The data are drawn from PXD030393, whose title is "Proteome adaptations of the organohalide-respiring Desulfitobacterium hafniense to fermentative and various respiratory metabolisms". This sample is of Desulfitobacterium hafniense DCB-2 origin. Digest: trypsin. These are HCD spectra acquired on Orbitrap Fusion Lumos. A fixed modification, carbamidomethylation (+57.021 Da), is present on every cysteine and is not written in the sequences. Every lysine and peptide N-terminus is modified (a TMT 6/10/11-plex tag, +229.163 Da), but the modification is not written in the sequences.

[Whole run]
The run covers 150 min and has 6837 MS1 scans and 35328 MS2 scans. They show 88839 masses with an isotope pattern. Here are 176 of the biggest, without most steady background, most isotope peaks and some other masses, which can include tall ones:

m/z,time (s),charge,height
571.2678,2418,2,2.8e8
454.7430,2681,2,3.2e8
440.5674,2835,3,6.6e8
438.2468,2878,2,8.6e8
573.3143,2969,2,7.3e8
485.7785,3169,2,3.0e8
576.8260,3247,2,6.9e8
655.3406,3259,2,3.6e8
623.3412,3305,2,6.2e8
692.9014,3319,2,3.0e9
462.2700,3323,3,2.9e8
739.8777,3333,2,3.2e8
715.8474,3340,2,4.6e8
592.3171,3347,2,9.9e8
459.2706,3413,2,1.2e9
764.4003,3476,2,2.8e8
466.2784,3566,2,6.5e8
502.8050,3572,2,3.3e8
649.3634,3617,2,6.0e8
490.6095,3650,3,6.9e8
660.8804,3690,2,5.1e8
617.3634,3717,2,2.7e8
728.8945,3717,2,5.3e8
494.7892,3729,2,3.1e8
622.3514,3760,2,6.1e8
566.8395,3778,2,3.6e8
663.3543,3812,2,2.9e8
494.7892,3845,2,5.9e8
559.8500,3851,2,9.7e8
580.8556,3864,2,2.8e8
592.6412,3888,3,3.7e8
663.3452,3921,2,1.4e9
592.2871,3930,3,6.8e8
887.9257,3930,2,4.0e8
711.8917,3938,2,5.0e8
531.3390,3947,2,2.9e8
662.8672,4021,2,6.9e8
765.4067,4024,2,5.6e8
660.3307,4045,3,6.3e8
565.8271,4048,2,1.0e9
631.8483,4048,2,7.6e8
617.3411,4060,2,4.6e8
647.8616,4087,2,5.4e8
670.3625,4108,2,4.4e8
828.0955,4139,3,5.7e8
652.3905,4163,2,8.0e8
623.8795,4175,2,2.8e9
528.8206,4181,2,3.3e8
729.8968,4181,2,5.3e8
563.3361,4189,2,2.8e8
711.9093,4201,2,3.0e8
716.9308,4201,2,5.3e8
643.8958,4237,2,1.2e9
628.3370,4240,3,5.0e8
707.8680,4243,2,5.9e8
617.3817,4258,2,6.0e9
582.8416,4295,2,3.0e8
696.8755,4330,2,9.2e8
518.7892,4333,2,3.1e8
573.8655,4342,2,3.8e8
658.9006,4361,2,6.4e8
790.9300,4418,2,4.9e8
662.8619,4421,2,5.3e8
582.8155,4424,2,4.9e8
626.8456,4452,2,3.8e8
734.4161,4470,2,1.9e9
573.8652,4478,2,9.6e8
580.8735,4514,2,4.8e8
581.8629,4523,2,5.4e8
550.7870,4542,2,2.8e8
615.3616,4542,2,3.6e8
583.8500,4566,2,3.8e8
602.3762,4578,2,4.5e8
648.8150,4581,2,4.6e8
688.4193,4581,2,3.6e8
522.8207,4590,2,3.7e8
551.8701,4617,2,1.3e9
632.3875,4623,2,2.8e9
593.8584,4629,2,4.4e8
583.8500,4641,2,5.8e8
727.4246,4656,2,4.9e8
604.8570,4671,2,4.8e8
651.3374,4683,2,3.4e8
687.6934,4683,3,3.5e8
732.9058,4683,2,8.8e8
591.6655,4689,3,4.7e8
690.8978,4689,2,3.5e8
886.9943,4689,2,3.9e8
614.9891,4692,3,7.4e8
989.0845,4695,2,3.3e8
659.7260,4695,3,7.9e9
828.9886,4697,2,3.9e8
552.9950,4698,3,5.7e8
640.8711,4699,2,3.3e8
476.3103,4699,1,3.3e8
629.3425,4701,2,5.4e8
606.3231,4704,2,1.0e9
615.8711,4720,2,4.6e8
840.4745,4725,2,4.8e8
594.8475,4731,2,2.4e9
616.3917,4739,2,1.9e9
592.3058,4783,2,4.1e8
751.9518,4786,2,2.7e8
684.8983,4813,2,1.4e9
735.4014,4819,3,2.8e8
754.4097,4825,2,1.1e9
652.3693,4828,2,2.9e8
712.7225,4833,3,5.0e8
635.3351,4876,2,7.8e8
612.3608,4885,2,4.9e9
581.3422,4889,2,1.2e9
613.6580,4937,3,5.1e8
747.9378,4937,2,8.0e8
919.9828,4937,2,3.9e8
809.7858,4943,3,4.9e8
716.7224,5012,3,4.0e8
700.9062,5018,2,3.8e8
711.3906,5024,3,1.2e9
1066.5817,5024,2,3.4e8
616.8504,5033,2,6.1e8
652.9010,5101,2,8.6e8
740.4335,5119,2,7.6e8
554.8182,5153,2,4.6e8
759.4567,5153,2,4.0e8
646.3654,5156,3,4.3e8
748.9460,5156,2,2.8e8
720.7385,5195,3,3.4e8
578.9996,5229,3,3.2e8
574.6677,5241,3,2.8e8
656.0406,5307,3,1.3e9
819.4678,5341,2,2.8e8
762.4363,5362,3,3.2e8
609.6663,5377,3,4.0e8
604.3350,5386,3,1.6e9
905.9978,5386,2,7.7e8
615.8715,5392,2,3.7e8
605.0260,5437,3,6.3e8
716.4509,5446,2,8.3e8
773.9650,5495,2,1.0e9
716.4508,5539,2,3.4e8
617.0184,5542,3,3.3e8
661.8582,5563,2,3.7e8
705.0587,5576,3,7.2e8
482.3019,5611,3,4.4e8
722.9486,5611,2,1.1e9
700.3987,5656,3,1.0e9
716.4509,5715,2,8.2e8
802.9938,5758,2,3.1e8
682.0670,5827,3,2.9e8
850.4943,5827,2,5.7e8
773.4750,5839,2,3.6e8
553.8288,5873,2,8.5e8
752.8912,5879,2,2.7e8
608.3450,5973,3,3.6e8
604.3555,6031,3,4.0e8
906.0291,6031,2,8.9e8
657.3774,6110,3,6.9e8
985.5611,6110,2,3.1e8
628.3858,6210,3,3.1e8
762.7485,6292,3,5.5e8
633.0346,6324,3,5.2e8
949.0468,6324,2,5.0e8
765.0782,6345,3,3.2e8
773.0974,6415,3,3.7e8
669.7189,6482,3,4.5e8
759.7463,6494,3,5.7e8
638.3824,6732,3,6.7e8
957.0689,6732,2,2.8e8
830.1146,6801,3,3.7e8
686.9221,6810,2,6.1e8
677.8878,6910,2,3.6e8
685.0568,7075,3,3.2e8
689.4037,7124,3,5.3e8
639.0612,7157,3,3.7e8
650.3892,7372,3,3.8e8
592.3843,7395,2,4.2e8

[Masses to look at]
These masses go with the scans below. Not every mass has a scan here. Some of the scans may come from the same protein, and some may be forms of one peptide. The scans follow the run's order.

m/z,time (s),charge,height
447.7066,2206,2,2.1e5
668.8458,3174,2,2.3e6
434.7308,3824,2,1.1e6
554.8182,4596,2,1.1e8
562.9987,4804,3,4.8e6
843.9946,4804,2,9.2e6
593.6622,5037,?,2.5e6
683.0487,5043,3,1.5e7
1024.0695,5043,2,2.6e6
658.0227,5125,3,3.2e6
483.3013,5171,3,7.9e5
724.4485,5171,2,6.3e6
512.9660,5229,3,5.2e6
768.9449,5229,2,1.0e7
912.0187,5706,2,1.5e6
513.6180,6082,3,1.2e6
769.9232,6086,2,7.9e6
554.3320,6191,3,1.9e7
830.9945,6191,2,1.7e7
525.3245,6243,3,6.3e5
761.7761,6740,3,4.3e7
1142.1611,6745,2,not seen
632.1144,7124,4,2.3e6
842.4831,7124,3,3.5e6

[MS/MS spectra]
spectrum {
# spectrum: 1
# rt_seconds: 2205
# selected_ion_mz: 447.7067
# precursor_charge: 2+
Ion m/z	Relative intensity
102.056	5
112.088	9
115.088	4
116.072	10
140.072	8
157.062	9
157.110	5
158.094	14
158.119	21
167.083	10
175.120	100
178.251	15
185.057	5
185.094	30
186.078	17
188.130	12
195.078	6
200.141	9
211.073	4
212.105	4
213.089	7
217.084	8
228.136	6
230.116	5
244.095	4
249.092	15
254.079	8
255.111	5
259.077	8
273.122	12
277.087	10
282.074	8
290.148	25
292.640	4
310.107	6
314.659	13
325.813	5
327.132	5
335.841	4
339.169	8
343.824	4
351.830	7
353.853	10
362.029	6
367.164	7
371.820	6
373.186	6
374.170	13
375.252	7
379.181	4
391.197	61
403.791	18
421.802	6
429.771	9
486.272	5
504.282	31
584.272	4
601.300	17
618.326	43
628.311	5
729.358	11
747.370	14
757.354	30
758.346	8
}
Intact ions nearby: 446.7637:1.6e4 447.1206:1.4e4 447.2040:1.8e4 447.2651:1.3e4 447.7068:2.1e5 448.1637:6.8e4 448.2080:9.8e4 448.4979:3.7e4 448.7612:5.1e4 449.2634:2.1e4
Candidate: no confident match

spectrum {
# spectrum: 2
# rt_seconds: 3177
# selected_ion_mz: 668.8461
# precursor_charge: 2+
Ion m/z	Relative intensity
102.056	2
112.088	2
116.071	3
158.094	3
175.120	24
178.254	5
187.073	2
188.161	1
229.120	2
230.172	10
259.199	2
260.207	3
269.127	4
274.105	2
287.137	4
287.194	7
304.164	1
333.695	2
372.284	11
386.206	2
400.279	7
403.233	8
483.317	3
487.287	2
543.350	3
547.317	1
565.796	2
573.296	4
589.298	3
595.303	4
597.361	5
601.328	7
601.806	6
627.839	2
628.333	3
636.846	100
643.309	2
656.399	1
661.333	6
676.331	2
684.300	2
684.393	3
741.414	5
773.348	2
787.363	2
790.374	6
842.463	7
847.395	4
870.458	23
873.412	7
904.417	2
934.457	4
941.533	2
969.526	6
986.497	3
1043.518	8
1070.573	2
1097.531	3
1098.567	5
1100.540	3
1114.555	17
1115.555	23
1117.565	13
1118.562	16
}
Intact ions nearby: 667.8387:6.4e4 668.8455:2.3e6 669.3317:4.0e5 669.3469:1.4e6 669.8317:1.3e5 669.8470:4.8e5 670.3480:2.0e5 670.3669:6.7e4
Candidate: GLM[+15.9949]NSGEVER (secure)
Ions assigned:
m/z 636.846: precursor-CH4SO^2
m/z 175.120: y1
m/z 870.458: b7-CH4SO
m/z 372.284: a2
m/z 230.172: whole tag
m/z 403.233: y3
m/z 400.279: b2
m/z 873.412: y8-CH4SO
m/z 287.194: b1
m/z 790.374: y7
m/z 969.526: b8-CH4SO
m/z 1098.567: b9-CH4SO
m/z 741.414: b6-CH4SO
m/z 597.361: b4-CH4SO
m/z 934.457: b7
m/z 287.137: y2-NH3
m/z 589.298: y5
m/z 986.497: y9-CH4SO
m/z 684.393: b5-CH4SO
m/z 483.317: b3-CH4SO
m/z 158.094: y1-NH3
m/z 102.056: Imm-E
m/z 259.199: a1
m/z 773.348: y7-NH3
m/z 676.331: y6
m/z 386.206: y3-NH3
m/z 274.105: int. SGE
m/z 112.088: Imm-R-NH3
m/z 547.317: b3
m/z 304.164: y2

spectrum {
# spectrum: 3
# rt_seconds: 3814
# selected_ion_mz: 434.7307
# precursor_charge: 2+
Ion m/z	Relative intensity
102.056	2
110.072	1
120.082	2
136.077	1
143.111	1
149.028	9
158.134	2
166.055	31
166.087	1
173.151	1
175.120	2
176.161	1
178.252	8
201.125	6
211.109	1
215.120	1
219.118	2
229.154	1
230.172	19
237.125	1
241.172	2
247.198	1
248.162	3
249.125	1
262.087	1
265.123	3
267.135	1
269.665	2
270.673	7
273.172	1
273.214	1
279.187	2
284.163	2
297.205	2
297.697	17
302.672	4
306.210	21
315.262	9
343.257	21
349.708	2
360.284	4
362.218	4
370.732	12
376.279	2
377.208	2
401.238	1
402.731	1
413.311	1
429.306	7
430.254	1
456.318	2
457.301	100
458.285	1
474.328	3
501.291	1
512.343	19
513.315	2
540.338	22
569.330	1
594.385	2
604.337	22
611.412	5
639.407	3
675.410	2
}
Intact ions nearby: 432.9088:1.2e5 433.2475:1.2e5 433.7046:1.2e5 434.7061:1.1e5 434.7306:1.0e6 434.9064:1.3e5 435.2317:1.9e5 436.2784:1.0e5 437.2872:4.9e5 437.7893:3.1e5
Candidate: no confident match

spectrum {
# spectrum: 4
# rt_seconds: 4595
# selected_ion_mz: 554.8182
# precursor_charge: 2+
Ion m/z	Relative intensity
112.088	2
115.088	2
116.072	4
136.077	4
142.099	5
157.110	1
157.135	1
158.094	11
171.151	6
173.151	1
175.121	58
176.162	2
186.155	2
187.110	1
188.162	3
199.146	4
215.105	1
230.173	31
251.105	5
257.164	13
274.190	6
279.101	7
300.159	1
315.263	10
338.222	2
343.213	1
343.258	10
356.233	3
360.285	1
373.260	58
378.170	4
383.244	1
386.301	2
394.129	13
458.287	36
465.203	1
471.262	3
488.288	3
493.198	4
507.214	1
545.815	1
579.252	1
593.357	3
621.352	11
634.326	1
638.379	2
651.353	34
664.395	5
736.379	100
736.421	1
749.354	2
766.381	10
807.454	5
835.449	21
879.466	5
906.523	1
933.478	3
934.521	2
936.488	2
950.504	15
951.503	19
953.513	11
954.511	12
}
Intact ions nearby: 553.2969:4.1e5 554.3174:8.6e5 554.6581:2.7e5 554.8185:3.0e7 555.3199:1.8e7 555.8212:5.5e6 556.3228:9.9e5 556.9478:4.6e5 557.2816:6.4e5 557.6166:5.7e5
Candidate: IDYDVVR (secure)
Ions assigned:
m/z 736.379: b4
m/z 175.121: y1
m/z 373.260: y3
m/z 458.287: b2
m/z 651.353: y5
m/z 230.173: whole tag
m/z 835.449: b5
m/z 257.164: y2-NH3
m/z 394.129: int. DYD
m/z 158.094: y1-NH3
m/z 621.352: b3
m/z 766.381: y6
m/z 343.258: b1
m/z 315.263: a1
m/z 279.101: int. DY
m/z 274.190: y2
m/z 171.151: int. VV-CO
m/z 251.105: int. DY-CO
m/z 807.454: a5
m/z 136.077: Imm-Y
m/z 199.146: int. VV
m/z 378.170: int. YDV
m/z 493.198: int. DYDV
m/z 488.288: y4
m/z 356.233: y3-NH3
m/z 471.262: y4-NH3
m/z 593.357: a3
m/z 112.088: Imm-R-NH3
m/z 934.521: b6
m/z 749.354: y6-NH3
m/z 187.110: int. DV-CO
m/z 215.105: int. DV
m/z 157.110: y1-H2O
m/z 634.326: y5-NH3
m/z 906.523: a6
m/z 545.815: precursor-H2O^2

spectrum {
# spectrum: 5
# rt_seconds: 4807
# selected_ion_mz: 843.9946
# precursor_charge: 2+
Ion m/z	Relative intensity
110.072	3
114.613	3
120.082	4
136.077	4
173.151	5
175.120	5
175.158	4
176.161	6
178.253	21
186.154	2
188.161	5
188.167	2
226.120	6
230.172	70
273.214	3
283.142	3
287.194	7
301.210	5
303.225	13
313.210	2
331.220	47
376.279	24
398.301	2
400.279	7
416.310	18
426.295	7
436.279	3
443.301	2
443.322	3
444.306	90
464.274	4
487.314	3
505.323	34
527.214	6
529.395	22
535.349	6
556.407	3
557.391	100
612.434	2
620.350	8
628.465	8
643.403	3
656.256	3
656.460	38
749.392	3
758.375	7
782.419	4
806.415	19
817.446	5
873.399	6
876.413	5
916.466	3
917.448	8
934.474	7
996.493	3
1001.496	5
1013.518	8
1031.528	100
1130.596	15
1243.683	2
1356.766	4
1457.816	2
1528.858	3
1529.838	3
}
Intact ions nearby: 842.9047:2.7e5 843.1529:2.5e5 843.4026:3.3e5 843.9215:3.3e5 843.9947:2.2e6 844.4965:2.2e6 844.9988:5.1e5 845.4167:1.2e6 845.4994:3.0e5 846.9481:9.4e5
Candidate: TLIVPQGEDEK (secure)
Ions assigned:
m/z 1031.528: y7
m/z 557.391: b3
m/z 444.306: b2
m/z 230.172: whole tag
m/z 331.220: b1
m/z 656.460: b4
m/z 505.323: y2
m/z 376.279: y1
m/z 529.395: a3
m/z 806.415: y5
m/z 416.310: a2
m/z 1130.596: y8
m/z 303.225: a1
m/z 1013.518: y7-H2O
m/z 620.350: y3
m/z 628.465: a4
m/z 917.448: y6-NH3
m/z 934.474: y6
m/z 426.295: b2-H2O
m/z 226.120: int. PQ
m/z 527.214: int. PQGED
m/z 1356.766: y10
m/z 487.314: y2-H2O
m/z 749.392: y4
m/z 656.256: int. PQGEDE
m/z 283.142: int. PQG
m/z 916.466: y6-H2O
m/z 1243.683: y9

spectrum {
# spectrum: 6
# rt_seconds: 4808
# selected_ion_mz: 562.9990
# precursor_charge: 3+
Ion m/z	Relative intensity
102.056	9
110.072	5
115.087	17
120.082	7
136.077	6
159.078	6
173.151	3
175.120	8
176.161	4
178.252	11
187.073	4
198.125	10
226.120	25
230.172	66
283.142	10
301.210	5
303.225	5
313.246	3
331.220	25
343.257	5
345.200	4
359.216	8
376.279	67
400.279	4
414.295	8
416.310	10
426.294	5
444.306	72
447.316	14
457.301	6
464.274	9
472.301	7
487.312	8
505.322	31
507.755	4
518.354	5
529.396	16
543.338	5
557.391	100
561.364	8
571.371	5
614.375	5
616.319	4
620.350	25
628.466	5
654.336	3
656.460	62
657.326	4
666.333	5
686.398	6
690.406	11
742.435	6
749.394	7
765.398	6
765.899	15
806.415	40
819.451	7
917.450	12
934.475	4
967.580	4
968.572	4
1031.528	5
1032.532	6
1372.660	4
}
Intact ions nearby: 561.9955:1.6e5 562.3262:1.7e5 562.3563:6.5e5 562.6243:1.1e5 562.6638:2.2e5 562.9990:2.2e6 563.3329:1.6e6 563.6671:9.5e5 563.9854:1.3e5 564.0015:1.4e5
The same neutral mass as scan 5, at another charge and at about the same time. Recurring here: that scan's b4, y1, y2, y3, y4, y5, y6 and y7.
Candidate: TLIVPQGEDEK (secure)
Ions assigned:
m/z 557.391: b3
m/z 444.306: b2
m/z 376.279: y1
m/z 230.172: whole tag
m/z 656.460: b4
m/z 806.415: y5
m/z 505.322: y2
m/z 226.120: int. PQ
m/z 331.220: b1
m/z 620.350: y3
m/z 529.396: a3
m/z 917.450: y6-NH3
m/z 416.310: a2
m/z 283.142: int. PQG
m/z 198.125: int. PQ-CO
m/z 102.056: Imm-E
m/z 487.312: y2-H2O
m/z 749.394: y4
m/z 159.078: int. GE-CO
m/z 1032.532: y7 iso1
m/z 628.466: a4
m/z 1031.528: y7
m/z 426.294: b2-H2O
m/z 303.225: a1
m/z 934.475: y6
m/z 507.755: y7-NH3^2
m/z 187.073: int. GE

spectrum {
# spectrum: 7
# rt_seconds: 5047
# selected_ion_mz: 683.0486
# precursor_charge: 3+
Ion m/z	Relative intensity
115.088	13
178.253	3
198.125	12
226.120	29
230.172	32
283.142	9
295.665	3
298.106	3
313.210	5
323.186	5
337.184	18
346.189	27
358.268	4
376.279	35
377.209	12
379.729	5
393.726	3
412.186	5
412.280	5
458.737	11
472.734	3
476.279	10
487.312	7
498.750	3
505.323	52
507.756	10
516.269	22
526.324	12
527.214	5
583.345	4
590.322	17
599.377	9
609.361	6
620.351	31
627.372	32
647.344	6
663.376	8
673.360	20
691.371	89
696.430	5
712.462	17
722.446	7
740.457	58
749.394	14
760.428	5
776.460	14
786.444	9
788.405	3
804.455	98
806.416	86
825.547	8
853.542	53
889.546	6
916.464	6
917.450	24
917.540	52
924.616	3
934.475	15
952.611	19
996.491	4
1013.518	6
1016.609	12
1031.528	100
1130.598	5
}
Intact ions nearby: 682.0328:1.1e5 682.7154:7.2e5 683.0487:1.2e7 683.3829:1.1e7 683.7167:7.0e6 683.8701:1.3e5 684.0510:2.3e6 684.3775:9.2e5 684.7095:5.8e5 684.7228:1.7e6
Compared with scan 6, this peptide measures about 360.15 Da heavier. The peaks in common include scan 6's y1, y2, y3, y4, y5, y6 and y7. Shifted by that mass: that scan's b1 to 691.371 (b4 here), b2 to 804.455 (b5 here), b3 to 917.540 (b6 here), b4 to 1016.609 (b7 here).
Candidate: M[+15.9949]VNTLIVPQGEDEK (secure)
Ions assigned:
m/z 1031.528: y7
m/z 804.455: b5
m/z 691.371: b4
m/z 806.416: y5
m/z 740.457: b5-CH4SO
m/z 853.542: b6-CH4SO
m/z 917.540: b6
m/z 505.323: y2
m/z 376.279: y1
m/z 627.372: b4-CH4SO
m/z 230.172: whole tag
m/z 620.351: y3
m/z 226.120: int. PQ
m/z 917.450: y6-NH3
m/z 516.269: y7^2
m/z 673.360: b4-H2O
m/z 952.611: b7-CH4SO
m/z 590.322: b3
m/z 934.475: y6
m/z 776.460: a5
m/z 749.394: y4
m/z 526.324: b3-CH4SO
m/z 1016.609: b7
m/z 198.125: int. PQ-CO
m/z 377.209: b1
m/z 458.737: y6-H2O^2
m/z 507.756: y7-NH3^2
m/z 476.279: b2
m/z 283.142: int. PQG
m/z 786.444: b5-H2O
m/z 663.376: a4
m/z 487.312: y2-H2O
m/z 916.464: y6-H2O
m/z 1013.518: y7-H2O
m/z 889.546: a6
m/z 412.186: int. PQGE
m/z 527.214: int. PQGED
m/z 1130.598: y8
m/z 412.280: b2-CH4SO
m/z 358.268: y1-H2O
m/z 788.405: y5-H2O

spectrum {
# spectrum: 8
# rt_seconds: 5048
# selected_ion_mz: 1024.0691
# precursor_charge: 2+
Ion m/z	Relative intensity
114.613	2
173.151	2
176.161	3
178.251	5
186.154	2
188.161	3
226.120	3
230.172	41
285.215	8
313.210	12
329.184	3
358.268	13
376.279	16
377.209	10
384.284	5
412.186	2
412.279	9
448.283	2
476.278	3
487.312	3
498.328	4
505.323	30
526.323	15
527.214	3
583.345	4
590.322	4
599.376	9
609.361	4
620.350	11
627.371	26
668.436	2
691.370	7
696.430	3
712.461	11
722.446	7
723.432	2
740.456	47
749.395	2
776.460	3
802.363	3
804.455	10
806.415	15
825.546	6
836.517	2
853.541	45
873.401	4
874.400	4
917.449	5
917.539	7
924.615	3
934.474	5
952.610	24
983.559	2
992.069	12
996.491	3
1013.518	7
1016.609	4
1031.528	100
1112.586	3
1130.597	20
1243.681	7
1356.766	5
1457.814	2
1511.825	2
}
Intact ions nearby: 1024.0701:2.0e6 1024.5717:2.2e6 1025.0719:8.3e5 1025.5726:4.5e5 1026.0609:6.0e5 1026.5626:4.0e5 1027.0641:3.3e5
Same neutral mass as scan 7, in a different charge state and at about the same time. Recurring here: scan 7's y1, y2, y3, y4, y5, y6, y7 and y8.
Candidate: M[+15.9949]VNTLIVPQGEDEK (secure)
Ions assigned:
m/z 1031.528: y7
m/z 740.456: b5-CH4SO
m/z 853.541: b6-CH4SO
m/z 230.172: whole tag
m/z 505.323: y2
m/z 627.371: b4-CH4SO
m/z 952.610: b7-CH4SO
m/z 1130.597: y8
m/z 376.279: y1
m/z 806.415: y5
m/z 526.323: b3-CH4SO
m/z 358.268: y1-H2O
m/z 992.069: precursor-CH4SO^2
m/z 620.350: y3
m/z 377.209: b1
m/z 804.455: b5
m/z 412.279: b2-CH4SO
m/z 917.539: b6
m/z 1243.681: y9
m/z 1013.518: y7-H2O
m/z 691.370: b4
m/z 917.449: y6-NH3
m/z 1356.766: y10
m/z 934.474: y6
m/z 1016.609: b7
m/z 590.322: b3
m/z 487.312: y2-H2O
m/z 226.120: int. PQ
m/z 527.214: int. PQGED
m/z 776.460: a5
m/z 476.278: b2
m/z 1112.586: y8-H2O
m/z 329.184: int. NTL
m/z 749.395: y4
m/z 1457.814: y11
m/z 412.186: int. PQGE
m/z 448.283: a2

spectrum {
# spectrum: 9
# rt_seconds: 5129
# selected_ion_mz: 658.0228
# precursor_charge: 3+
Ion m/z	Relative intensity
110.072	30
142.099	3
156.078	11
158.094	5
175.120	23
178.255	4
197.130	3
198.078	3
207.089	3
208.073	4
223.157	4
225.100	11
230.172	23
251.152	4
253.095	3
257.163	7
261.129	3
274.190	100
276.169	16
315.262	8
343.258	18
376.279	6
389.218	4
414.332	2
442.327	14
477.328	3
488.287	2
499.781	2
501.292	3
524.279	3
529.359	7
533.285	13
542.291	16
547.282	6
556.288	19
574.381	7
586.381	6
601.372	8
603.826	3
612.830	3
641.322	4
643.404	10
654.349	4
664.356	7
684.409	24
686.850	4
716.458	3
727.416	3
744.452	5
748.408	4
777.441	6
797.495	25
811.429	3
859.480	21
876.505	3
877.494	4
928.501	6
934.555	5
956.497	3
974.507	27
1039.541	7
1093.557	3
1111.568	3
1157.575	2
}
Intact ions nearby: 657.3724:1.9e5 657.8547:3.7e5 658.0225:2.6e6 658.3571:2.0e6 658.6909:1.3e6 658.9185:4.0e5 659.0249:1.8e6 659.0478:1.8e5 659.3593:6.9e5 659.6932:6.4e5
Candidate: IVSGGTDN[+0.9840]HLM[+15.9949]LVDVR (secure)
Ions assigned:
m/z 274.190: y2
m/z 110.072: Imm-H
m/z 974.507: b8
m/z 797.495: y7-CH4SO
m/z 684.409: y6-CH4SO
m/z 230.172: whole tag
m/z 175.120: y1
m/z 859.480: b7
m/z 556.288: b9^2
m/z 343.258: b1
m/z 442.327: b2
m/z 225.100: int. N[+0.9840]H-CO
m/z 643.404: b5
m/z 315.262: a1
m/z 601.372: y5
m/z 257.163: y2-NH3
m/z 529.359: b3
m/z 547.282: b9-H2O^2
m/z 586.381: b4
m/z 744.452: b6
m/z 934.555: y8-CH4SO
m/z 158.094: y1-NH3
m/z 223.157: int. HL-CO
m/z 748.408: y6
m/z 389.218: y3
m/z 251.152: int. HL
m/z 612.830: b10^2
m/z 1093.557: b9-H2O
m/z 716.458: a6
m/z 603.826: b10-H2O^2
m/z 1111.568: b9
m/z 253.095: int. N[+0.9840]H
m/z 956.497: b8-H2O
m/z 261.129: int. LM[+15.9949]
m/z 488.287: y4
m/z 499.781: y8^2
m/z 414.332: a2

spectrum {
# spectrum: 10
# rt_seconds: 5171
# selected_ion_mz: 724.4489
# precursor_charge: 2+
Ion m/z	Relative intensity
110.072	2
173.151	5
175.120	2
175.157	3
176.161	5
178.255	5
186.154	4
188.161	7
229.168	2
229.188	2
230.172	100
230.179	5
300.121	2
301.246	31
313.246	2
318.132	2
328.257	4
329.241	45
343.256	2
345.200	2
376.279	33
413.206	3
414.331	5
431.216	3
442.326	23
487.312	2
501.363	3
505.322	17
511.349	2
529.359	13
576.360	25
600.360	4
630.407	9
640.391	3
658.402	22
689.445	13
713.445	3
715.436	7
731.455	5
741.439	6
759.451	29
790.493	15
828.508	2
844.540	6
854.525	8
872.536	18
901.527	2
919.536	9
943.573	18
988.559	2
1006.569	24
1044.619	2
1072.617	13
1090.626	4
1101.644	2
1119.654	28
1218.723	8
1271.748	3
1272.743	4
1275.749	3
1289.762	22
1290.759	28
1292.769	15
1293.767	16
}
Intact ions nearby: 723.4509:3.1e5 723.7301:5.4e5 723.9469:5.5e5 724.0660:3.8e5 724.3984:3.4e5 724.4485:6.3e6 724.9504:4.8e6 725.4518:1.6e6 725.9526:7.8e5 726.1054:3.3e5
Candidate: VLSETLAEK (secure)
Ions assigned:
m/z 230.172: whole tag
m/z 329.241: b1
m/z 376.279: y1
m/z 301.246: a1
m/z 759.451: b5
m/z 1119.654: y8
m/z 576.360: y3
m/z 1006.569: y7
m/z 442.326: b2
m/z 658.402: b4
m/z 872.536: b6
m/z 943.573: b7
m/z 505.322: y2
m/z 790.493: y5
m/z 529.359: b3
m/z 1072.617: b8
m/z 689.445: y4
m/z 919.536: y6
m/z 630.407: a4
m/z 854.525: b6-H2O
m/z 715.436: precursor-H2O^2
m/z 741.439: b5-H2O
m/z 844.540: a6
m/z 731.455: a5
m/z 414.331: a2
m/z 431.216: int. LSET
m/z 640.391: b4-H2O
m/z 501.363: a3
m/z 511.349: b3-H2O
m/z 318.132: int. SET
m/z 988.559: y7-H2O
m/z 1101.644: y8-H2O
m/z 300.121: int. SET-H2O
m/z 487.312: y2-H2O
m/z 901.527: y6-H2O
m/z 1044.619: a8

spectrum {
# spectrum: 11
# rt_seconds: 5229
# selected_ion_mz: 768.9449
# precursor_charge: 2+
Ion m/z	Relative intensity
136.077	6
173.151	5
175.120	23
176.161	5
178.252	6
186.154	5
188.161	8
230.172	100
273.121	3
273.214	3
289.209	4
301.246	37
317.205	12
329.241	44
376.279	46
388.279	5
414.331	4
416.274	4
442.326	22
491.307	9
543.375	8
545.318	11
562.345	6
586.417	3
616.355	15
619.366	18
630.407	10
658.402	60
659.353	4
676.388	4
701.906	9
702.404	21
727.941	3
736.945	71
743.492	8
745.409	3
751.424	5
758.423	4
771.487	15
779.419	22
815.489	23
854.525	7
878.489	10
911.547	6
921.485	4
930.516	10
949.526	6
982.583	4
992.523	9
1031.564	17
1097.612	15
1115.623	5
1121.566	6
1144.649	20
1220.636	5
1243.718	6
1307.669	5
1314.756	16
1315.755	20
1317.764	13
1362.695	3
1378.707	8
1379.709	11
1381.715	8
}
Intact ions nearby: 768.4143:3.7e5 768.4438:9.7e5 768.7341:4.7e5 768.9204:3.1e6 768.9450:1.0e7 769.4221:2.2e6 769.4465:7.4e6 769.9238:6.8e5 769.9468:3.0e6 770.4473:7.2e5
Candidate: VLTDLM[+15.9949]GADK (secure)
Ions assigned:
m/z 230.172: whole tag
m/z 736.945: precursor-CH4SO^2
m/z 658.402: b4
m/z 376.279: y1
m/z 329.241: b1
m/z 301.246: a1
m/z 815.489: y6-CH4SO
m/z 442.326: b2
m/z 702.404: y5-CH4SO
m/z 1144.649: y9-CH4SO
m/z 619.366: y4
m/z 1031.564: y8-CH4SO
m/z 771.487: b5
m/z 1097.612: b9-CH4SO
m/z 545.318: y3-NH3
m/z 930.516: y7-CH4SO
m/z 630.407: a4
m/z 491.307: y2
m/z 743.492: a5
m/z 543.375: b3
m/z 854.525: b6-CH4SO
m/z 562.345: y3
m/z 911.547: b7-CH4SO
m/z 414.331: a2
m/z 982.583: b8-CH4SO
Probable co-eluting peptide: SVEAYVAANIDR (2+, m/z 768.92): y1 175.120, b2 416.274, b4 616.355, y6 659.353, y7 758.423, b5 779.419, b6 878.489, y8 921.485, b7 949.526, y9 992.523, y10 1121.566, y11 1220.636

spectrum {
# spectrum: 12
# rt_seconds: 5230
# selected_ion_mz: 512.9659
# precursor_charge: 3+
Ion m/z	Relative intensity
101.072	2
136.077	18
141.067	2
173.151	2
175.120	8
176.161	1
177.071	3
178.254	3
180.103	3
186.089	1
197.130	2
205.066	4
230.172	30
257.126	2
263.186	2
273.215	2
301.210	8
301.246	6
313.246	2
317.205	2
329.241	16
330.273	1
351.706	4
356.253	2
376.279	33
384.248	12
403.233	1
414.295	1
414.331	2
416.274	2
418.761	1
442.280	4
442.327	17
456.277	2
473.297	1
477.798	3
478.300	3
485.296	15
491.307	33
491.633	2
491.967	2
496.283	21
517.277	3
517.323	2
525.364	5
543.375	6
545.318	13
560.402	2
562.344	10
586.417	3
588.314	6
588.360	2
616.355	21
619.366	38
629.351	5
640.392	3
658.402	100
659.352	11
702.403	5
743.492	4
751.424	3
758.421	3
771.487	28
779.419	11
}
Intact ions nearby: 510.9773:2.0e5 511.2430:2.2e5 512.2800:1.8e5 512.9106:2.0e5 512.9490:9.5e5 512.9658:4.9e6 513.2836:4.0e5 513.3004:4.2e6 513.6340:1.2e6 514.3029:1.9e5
The same neutral mass as scan 11, in a different charge state and at about the same time. Shared peaks include that scan's b2, b3, b4, b5, y1, y2, y3 and y4.
Candidate: VLTDLM[+15.9949]GADK (secure)
Ions assigned:
m/z 658.402: b4
m/z 619.366: y4
m/z 376.279: y1
m/z 491.307: y2
m/z 230.172: whole tag
m/z 771.487: b5
m/z 442.327: b2
m/z 329.241: b1
m/z 545.318: y3-NH3
m/z 562.344: y3
m/z 543.375: b3
m/z 301.246: a1
m/z 702.403: y5-CH4SO
m/z 525.364: b3-H2O
m/z 743.492: a5
m/z 205.066: int. M[+15.9949]G
m/z 640.392: b4-H2O
m/z 177.071: int. M[+15.9949]G-CO
m/z 491.967: precursor-CH4SO^3 iso1
m/z 491.633: precursor-CH4SO^3
m/z 414.331: a2
m/z 473.297: y2-H2O
Probable co-eluting peptide: SVEAYVAANIDR (3+, m/z 512.95): y1 175.120, y3 403.233, b2 416.274, y4 517.277, y5 588.314, b4 616.355, y6 659.352, y7 758.421, b5 779.419

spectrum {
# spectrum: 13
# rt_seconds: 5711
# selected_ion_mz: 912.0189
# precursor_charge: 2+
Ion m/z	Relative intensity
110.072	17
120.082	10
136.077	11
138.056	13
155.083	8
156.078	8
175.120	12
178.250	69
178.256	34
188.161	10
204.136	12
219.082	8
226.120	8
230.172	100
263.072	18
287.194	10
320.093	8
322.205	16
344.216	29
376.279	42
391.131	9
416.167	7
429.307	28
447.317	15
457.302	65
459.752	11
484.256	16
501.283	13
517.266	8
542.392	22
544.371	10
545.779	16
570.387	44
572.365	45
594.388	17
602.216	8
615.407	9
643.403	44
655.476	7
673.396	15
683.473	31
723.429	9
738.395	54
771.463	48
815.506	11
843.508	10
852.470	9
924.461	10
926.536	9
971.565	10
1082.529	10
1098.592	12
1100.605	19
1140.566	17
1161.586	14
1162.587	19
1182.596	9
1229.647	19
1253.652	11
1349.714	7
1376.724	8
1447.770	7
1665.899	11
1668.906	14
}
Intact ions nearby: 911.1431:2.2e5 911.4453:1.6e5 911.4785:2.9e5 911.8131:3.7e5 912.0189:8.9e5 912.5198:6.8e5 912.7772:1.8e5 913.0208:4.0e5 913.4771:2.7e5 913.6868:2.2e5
Candidate: GGLILCQEEFAK (secure)
Ions assigned:
m/z 230.172: whole tag
m/z 457.302: b3
m/z 570.387: b4
m/z 376.279: y1
m/z 683.473: b5
m/z 344.216: b2
m/z 429.307: a3
m/z 542.392: a4
m/z 1100.605: b8
m/z 1229.647: b9
m/z 594.388: y3
m/z 1140.566: y7
m/z 447.317: y2
m/z 815.506: a6
m/z 1253.652: y8
m/z 971.565: b7
m/z 843.508: b6
m/z 120.082: Imm-F
m/z 287.194: b1
m/z 723.429: y4
m/z 852.470: y5
m/z 1376.724: b10
m/z 1447.770: b11
m/z 655.476: a5
m/z 1349.714: y9-NH3

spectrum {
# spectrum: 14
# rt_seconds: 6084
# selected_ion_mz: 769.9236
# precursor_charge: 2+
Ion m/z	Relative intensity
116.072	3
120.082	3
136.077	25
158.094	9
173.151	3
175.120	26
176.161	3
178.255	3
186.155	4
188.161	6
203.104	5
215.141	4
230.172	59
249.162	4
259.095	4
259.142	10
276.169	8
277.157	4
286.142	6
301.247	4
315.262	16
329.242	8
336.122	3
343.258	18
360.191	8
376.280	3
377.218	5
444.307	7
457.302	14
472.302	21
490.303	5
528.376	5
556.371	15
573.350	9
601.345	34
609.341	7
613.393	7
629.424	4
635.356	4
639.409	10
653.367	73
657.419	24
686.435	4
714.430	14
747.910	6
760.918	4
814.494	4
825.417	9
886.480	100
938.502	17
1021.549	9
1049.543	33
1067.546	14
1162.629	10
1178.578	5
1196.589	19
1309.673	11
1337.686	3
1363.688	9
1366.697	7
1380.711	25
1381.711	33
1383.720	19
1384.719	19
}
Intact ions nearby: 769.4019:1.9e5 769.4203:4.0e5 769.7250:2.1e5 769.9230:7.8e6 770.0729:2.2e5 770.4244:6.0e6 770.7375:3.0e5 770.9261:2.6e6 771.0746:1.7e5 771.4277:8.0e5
Candidate: LEELGDYLTTR (secure)
Ions assigned:
m/z 886.480: b6
m/z 653.367: y5
m/z 230.172: whole tag
m/z 601.345: b3
m/z 1049.543: b7
m/z 175.120: y1
m/z 136.077: Imm-Y
m/z 472.302: b2
m/z 1196.589: y10
m/z 343.258: b1
m/z 938.502: y8
m/z 315.262: a1
m/z 1067.546: y9
m/z 714.430: b4
m/z 1162.629: b8
m/z 259.142: y2-NH3
m/z 573.350: a3
m/z 158.094: y1-NH3
m/z 1021.549: a7
m/z 825.417: y7
m/z 360.191: y3-NH3
m/z 276.169: y2
m/z 444.307: a2
m/z 286.142: int. LGD
m/z 490.303: y4
m/z 377.218: y3
m/z 203.104: int. TT
m/z 1178.578: y10-H2O
m/z 249.162: int. YL-CO
m/z 760.918: precursor-H2O^2
m/z 215.141: int. LT
m/z 259.095: int. EE
m/z 635.356: y5-H2O
m/z 277.157: int. YL
m/z 686.435: a4
m/z 336.122: int. GDY

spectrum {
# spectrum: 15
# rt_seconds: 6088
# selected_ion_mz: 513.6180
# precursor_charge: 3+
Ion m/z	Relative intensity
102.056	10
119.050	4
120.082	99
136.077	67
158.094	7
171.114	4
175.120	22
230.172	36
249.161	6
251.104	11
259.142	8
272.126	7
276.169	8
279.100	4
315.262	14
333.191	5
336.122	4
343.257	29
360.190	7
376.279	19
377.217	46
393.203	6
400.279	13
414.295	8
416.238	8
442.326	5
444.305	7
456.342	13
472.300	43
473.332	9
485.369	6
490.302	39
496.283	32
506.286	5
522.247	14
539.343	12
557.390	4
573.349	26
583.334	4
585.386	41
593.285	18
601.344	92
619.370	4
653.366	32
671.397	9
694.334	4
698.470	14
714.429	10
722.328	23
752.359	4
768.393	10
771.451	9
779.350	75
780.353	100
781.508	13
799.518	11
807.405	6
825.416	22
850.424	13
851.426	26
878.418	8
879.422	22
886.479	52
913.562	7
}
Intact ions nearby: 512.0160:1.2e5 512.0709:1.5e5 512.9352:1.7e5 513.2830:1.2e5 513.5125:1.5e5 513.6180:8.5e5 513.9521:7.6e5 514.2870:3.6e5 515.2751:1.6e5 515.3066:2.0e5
The same neutral mass as scan 14, in a different charge state and at about the same time. Recurring here: that scan's b4, b6, y1, y2, y3, y4, y5 and y7.
Candidate: LEELGDYLTTR (secure)
Ions assigned:
m/z 601.344: b3
m/z 136.077: Imm-Y
m/z 886.479: b6
m/z 377.217: y3
m/z 472.300: b2
m/z 490.302: y4
m/z 230.172: whole tag
m/z 653.366: y5
m/z 343.257: b1
m/z 573.349: a3
m/z 175.120: y1
m/z 825.416: y7
m/z 315.262: a1
m/z 251.104: int. DY-CO
m/z 768.393: y6
m/z 102.056: Imm-E
m/z 714.429: b4
m/z 771.451: b5
m/z 259.142: y2-NH3
m/z 276.169: y2
m/z 444.305: a2
m/z 360.190: y3-NH3
m/z 158.094: y1-NH3
m/z 807.405: y7-H2O
m/z 171.114: int. LG
m/z 583.334: b3-H2O
m/z 336.122: int. GDY
m/z 279.100: int. DY

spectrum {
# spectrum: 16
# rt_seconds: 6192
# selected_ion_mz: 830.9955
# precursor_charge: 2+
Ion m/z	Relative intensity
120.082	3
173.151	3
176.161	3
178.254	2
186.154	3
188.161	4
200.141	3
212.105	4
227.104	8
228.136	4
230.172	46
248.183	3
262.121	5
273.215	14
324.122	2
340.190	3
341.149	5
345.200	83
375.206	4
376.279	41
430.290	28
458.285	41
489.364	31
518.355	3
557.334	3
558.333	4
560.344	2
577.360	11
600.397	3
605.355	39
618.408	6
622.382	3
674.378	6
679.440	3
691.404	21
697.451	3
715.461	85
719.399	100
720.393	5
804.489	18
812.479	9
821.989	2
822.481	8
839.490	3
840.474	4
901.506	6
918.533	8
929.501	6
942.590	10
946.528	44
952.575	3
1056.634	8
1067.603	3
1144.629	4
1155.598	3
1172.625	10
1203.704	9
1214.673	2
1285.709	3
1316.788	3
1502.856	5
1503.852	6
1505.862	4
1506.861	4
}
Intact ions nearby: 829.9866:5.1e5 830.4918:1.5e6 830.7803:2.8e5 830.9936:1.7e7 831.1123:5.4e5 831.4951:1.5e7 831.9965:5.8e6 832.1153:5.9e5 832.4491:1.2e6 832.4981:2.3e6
Candidate: DIFNINPEIK (secure)
Ions assigned:
m/z 719.399: b4
m/z 715.461: y4
m/z 345.200: b1
m/z 230.172: whole tag
m/z 946.528: b6
m/z 458.285: b2
m/z 376.279: y1
m/z 605.355: b3
m/z 489.364: y2
m/z 430.290: a2
m/z 691.404: a4
m/z 577.360: a3
m/z 1172.625: b8
m/z 942.590: y6
m/z 1203.704: y8
m/z 812.479: y5-NH3
m/z 1056.634: y7
m/z 227.104: int. PE
m/z 918.533: a6
m/z 822.481: precursor-NH3^2
m/z 929.501: b6-NH3
m/z 618.408: y3
m/z 341.149: int. NPE
m/z 262.121: int. FN
m/z 228.136: int. NI
m/z 212.105: int. NP
m/z 1144.629: a8
m/z 375.206: int. IFN
m/z 697.451: y4-H2O
m/z 1155.598: b8-NH3
m/z 600.397: y3-H2O
m/z 1285.709: b9
m/z 200.141: int. NI-CO
m/z 120.082: Imm-F
m/z 1316.788: y9
m/z 340.190: int. PEI
m/z 821.989: precursor-H2O^2

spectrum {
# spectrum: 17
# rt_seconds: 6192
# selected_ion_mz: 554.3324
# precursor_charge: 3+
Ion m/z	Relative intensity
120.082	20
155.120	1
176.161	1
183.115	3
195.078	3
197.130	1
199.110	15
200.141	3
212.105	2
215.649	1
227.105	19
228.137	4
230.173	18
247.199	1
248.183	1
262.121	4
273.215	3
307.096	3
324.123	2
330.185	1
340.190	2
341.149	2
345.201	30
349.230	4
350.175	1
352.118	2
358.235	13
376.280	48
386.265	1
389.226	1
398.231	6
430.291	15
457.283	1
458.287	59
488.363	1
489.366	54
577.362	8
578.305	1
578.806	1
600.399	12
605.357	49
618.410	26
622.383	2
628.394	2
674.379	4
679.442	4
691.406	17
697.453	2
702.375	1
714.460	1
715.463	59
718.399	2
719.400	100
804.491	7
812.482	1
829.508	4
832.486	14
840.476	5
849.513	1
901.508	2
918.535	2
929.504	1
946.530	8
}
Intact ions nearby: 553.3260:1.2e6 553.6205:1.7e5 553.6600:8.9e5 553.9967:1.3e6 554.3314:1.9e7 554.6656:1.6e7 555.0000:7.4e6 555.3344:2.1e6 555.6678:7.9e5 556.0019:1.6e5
The same neutral mass as scan 16, in a different charge state and at about the same time. Recurring here: scan 16's b2, b3, b4, b6, y1, y2, y3 and y4.
Candidate: DIFNINPEIK (secure)
Ions assigned:
m/z 719.400: b4
m/z 715.463: y4
m/z 458.287: b2
m/z 489.366: y2
m/z 605.357: b3
m/z 376.280: y1
m/z 345.201: b1
m/z 618.410: y3
m/z 120.082: Imm-F
m/z 227.105: int. PE
m/z 230.173: whole tag
m/z 691.406: a4
m/z 430.291: a2
m/z 199.110: int. PE-CO
m/z 832.486: b5
m/z 358.235: y4^2
m/z 600.399: y3-H2O
m/z 577.362: a3
m/z 946.530: b6
m/z 804.491: a5
m/z 349.230: y4-H2O^2
m/z 228.137: int. NI
m/z 262.121: int. FN
m/z 829.508: y5
m/z 200.141: int. NI-CO
m/z 697.453: y4-H2O
m/z 212.105: int. NP
m/z 341.149: int. NPE
m/z 340.190: int. PEI
m/z 918.535: a6
m/z 812.482: y5-NH3
m/z 929.504: b6-NH3
m/z 702.375: b4-NH3

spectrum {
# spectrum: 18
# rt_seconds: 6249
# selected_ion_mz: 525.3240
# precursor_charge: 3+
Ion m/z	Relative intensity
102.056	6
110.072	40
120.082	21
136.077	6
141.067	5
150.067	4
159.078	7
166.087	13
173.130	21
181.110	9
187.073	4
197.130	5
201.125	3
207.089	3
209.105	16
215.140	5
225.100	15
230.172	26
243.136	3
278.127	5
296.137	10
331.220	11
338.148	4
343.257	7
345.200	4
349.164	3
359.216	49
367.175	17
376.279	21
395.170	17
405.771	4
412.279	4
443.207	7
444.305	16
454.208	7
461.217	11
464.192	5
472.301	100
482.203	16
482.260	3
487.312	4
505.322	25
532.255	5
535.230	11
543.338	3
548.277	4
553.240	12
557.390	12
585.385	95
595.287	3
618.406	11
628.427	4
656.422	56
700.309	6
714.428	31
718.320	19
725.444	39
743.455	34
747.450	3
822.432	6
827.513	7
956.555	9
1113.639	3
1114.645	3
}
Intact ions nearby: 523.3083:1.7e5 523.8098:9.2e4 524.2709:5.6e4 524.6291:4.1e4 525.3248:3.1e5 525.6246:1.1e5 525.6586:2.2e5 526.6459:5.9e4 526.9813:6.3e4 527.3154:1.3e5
Candidate: ELLELEIEK (secure)
Ions assigned:
m/z 472.301: b2
m/z 585.385: b3
m/z 359.216: b1
m/z 714.428: b4
m/z 230.172: whole tag
m/z 505.322: y2
m/z 376.279: y1
m/z 444.305: a2
m/z 557.390: a3
m/z 618.406: y3
m/z 331.220: a1
m/z 956.555: b6
m/z 827.513: b5
m/z 102.056: Imm-E
m/z 215.140: int. LE-CO
m/z 487.312: y2-H2O
m/z 243.136: int. LE
m/z 747.450: y4

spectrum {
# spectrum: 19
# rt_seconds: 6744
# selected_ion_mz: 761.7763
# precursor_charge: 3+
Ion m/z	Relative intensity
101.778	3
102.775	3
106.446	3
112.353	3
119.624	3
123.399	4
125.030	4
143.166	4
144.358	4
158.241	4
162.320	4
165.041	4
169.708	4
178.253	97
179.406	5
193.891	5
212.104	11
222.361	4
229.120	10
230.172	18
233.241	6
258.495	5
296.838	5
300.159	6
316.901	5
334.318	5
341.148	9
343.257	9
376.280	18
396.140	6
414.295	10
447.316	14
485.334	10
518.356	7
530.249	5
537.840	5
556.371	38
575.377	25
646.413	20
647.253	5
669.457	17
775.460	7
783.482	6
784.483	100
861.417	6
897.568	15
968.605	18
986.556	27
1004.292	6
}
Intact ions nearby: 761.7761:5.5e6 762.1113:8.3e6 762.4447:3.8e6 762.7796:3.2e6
Candidate: IAAAIDIALSEPNEAGAAK (secure)
Ions assigned:
m/z 784.483: b6
m/z 556.371: b4
m/z 986.556: y8
m/z 575.377: y4
m/z 646.413: y5
m/z 376.280: y1
m/z 230.172: whole tag
m/z 968.605: b8
m/z 669.457: b5
m/z 897.568: b7
m/z 447.316: y2
m/z 212.104: int. PN
m/z 414.295: b2
m/z 229.120: int. ID
m/z 485.334: b3
m/z 341.148: int. EPN
m/z 343.257: b1
m/z 518.356: y3
m/z 775.460: y6
m/z 300.159: int. AID

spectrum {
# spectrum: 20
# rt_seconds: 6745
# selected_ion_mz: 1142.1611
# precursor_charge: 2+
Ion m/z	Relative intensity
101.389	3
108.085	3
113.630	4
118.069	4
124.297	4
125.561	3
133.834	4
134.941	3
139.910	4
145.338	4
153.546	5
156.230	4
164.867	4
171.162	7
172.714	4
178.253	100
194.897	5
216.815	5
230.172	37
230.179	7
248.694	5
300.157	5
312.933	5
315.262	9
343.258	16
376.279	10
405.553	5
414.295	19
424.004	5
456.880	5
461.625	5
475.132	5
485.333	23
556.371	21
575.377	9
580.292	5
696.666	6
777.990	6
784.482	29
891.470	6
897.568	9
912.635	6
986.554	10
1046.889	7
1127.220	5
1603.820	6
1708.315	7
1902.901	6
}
The same neutral mass as scan 19, at another charge and at about the same time. The peaks in common include scan 19's b2, b3, b4, b6, b7, y1, y4 and y8.
Candidate: IAAAIDIALSEPNEAGAAK (secure)
Ions assigned:
m/z 230.172: whole tag
m/z 784.482: b6
m/z 485.333: b3
m/z 556.371: b4
m/z 414.295: b2
m/z 343.258: b1
m/z 376.279: y1
m/z 986.554: y8
m/z 897.568: b7
m/z 315.262: a1
m/z 575.377: y4
m/z 300.157: int. AID

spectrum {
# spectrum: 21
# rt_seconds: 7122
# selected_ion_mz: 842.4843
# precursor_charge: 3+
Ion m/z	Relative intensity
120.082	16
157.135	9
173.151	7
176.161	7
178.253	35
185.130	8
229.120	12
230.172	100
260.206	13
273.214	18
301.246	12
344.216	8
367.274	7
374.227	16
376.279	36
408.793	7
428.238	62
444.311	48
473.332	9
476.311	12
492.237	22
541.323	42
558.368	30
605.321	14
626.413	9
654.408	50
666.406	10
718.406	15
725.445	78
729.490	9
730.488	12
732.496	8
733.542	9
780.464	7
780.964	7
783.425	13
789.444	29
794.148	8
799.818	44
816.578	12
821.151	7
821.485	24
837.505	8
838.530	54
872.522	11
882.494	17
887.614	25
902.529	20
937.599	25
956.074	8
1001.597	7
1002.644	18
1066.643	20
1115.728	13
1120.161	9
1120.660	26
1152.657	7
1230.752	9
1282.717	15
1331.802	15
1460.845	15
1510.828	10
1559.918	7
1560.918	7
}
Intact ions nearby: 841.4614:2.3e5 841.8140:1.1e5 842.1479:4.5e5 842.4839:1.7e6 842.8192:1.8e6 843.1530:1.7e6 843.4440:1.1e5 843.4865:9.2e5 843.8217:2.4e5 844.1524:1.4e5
Candidate: M[+15.9949]DLLALVETDLDAM[+15.9949]KK (secure)
Ions assigned:
m/z 230.172: whole tag
m/z 725.445: b5-CH4SO
m/z 428.238: b2-CH4SO
m/z 838.530: b6-CH4SO
m/z 654.408: b4-CH4SO
m/z 444.311: y4-CH4SO^2
m/z 541.323: b3-CH4SO
m/z 376.279: y1
m/z 789.444: b5
m/z 937.599: b7-CH4SO
m/z 887.614: y4-CH4SO
m/z 492.237: b2
m/z 1066.643: y5
m/z 902.529: b6
m/z 1002.644: y5-CH4SO
m/z 1331.802: y8-CH4SO
m/z 718.406: b4
m/z 1282.717: b10-CH4SO
m/z 1460.845: y9-CH4SO
m/z 605.321: b3
m/z 1115.728: y6-CH4SO
m/z 816.578: y3-CH4SO
m/z 476.311: y4^2
m/z 1510.828: b12-CH4SO
m/z 1230.752: y7-CH4SO
m/z 733.542: y2
m/z 1560.918: y10-CH4SO iso1
m/z 1001.597: b7
m/z 367.274: y2^2
m/z 821.151: precursor-CH4SO^3
m/z 1559.918: y10-CH4SO

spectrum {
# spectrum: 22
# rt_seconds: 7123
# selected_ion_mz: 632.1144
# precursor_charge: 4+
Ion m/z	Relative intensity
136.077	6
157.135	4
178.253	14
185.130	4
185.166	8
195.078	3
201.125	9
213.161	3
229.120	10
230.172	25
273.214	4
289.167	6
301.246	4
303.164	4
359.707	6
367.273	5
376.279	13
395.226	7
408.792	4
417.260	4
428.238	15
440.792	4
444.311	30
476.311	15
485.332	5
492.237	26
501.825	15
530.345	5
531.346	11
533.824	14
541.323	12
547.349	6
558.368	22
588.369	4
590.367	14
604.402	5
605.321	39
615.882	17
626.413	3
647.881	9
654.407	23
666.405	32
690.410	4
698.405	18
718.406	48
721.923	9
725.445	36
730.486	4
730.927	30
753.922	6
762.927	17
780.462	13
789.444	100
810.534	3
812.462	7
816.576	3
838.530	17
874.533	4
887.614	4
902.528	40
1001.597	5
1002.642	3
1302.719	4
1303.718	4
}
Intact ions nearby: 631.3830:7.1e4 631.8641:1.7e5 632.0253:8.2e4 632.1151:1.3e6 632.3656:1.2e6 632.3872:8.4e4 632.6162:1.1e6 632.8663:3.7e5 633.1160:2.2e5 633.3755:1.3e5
The same neutral mass as scan 21, at another charge and at about the same time. The peaks in common include that scan's b3, b4, b5, b6, b7, y1, y2^2 and y4^2.
Candidate: M[+15.9949]DLLALVETDLDAM[+15.9949]KK (secure)
Ions assigned:
m/z 789.444: b5
m/z 718.406: b4
m/z 902.528: b6
m/z 605.321: b3
m/z 725.445: b5-CH4SO
m/z 666.405: y8-CH4SO^2
m/z 730.927: y9-CH4SO^2
m/z 444.311: y4-CH4SO^2
m/z 492.237: b2
m/z 230.172: whole tag
m/z 654.407: b4-CH4SO
m/z 558.368: y6-CH4SO^2
m/z 698.405: y8^2
m/z 762.927: y9^2
m/z 615.882: y7-CH4SO^2
m/z 838.530: b6-CH4SO
m/z 501.825: y5-CH4SO^2
m/z 428.238: b2-CH4SO
m/z 476.311: y4^2
m/z 590.367: y6^2
m/z 533.824: y5^2
m/z 780.462: y10-CH4SO^2
m/z 376.279: y1
m/z 541.323: b3-CH4SO
m/z 229.120: int. DL
m/z 647.881: y7^2
m/z 201.125: int. DL-CO
m/z 185.166: int. LV-CO
m/z 812.462: y10^2
m/z 753.922: y9-H2O^2
m/z 367.273: y2^2
m/z 1001.597: b7
m/z 185.130: int. LA
m/z 157.135: int. LA-CO
m/z 440.792: y3^2
m/z 408.792: y3-CH4SO^2
m/z 690.410: a4
m/z 887.614: y4-CH4SO
m/z 874.533: a6
m/z 816.576: y3-CH4SO
m/z 1002.642: y5-CH4SO
m/z 213.161: int. LV

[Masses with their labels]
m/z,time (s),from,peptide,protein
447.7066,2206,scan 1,no label,-
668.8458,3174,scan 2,GLM[+15.9949]NSGEVER,aroB
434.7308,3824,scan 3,no label,-
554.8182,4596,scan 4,IDYDVVR,glyA
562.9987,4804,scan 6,TLIVPQGEDEK,aroB
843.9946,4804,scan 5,TLIVPQGEDEK,aroB
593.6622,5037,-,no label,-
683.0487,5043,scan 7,M[+15.9949]VNTLIVPQGEDEK,aroB
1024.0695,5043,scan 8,M[+15.9949]VNTLIVPQGEDEK,aroB
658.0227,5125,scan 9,IVSGGTDN[+0.9840]HLM[+15.9949]LVDVR,glyA
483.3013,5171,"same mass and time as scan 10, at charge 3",VLSETLAEK,glyA
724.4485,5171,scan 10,VLSETLAEK,glyA
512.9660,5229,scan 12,VLTDLM[+15.9949]GADK,aroB
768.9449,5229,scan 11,VLTDLM[+15.9949]GADK,aroB
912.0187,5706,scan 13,GGLILCQEEFAK,glyA
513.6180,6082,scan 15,LEELGDYLTTR,aroB
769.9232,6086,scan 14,LEELGDYLTTR,aroB
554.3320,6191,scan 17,DIFNINPEIK,Hydrogenase accessory protein HypB (B8G0K0)
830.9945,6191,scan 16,DIFNINPEIK,Hydrogenase accessory protein HypB (B8G0K0)
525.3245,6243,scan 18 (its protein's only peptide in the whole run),ELLELEIEK,Nitrilase/cyanide hydratase and apolipoprotein N-acyltransferase (B8G0R3) (rests on one peptide)
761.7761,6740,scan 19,IAAAIDIALSEPNEAGAAK,glyA
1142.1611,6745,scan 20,IAAAIDIALSEPNEAGAAK,glyA
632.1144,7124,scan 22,M[+15.9949]DLLALVETDLDAM[+15.9949]KK,Hydrogenase accessory protein HypB (B8G0K0)
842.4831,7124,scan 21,M[+15.9949]DLLALVETDLDAM[+15.9949]KK,Hydrogenase accessory protein HypB (B8G0K0)

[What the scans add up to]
- Scans 2, 5, 6, 7, 8, 11, 12, 14 and 15: 5 peptides of 3-dehydroquinate synthase (aroB, B8FQ90). These scans cover residues 22-32, 63-76, 283-292 and 313-322 of its 360 residues.
- Scans 4, 9, 10, 13, 19 and 20: 5 peptides of Serine hydroxymethyltransferase (glyA, B8FZ69). These scans cover residues 154-160, 237-248, 295-303, 307-322 and 380-398 of its 417 residues.
- Scans 16, 17, 21 and 22: 2 peptides of Hydrogenase accessory protein HypB (Dhaf_4943, B8G0K0). These scans cover residues 169-194 of its 225 residues.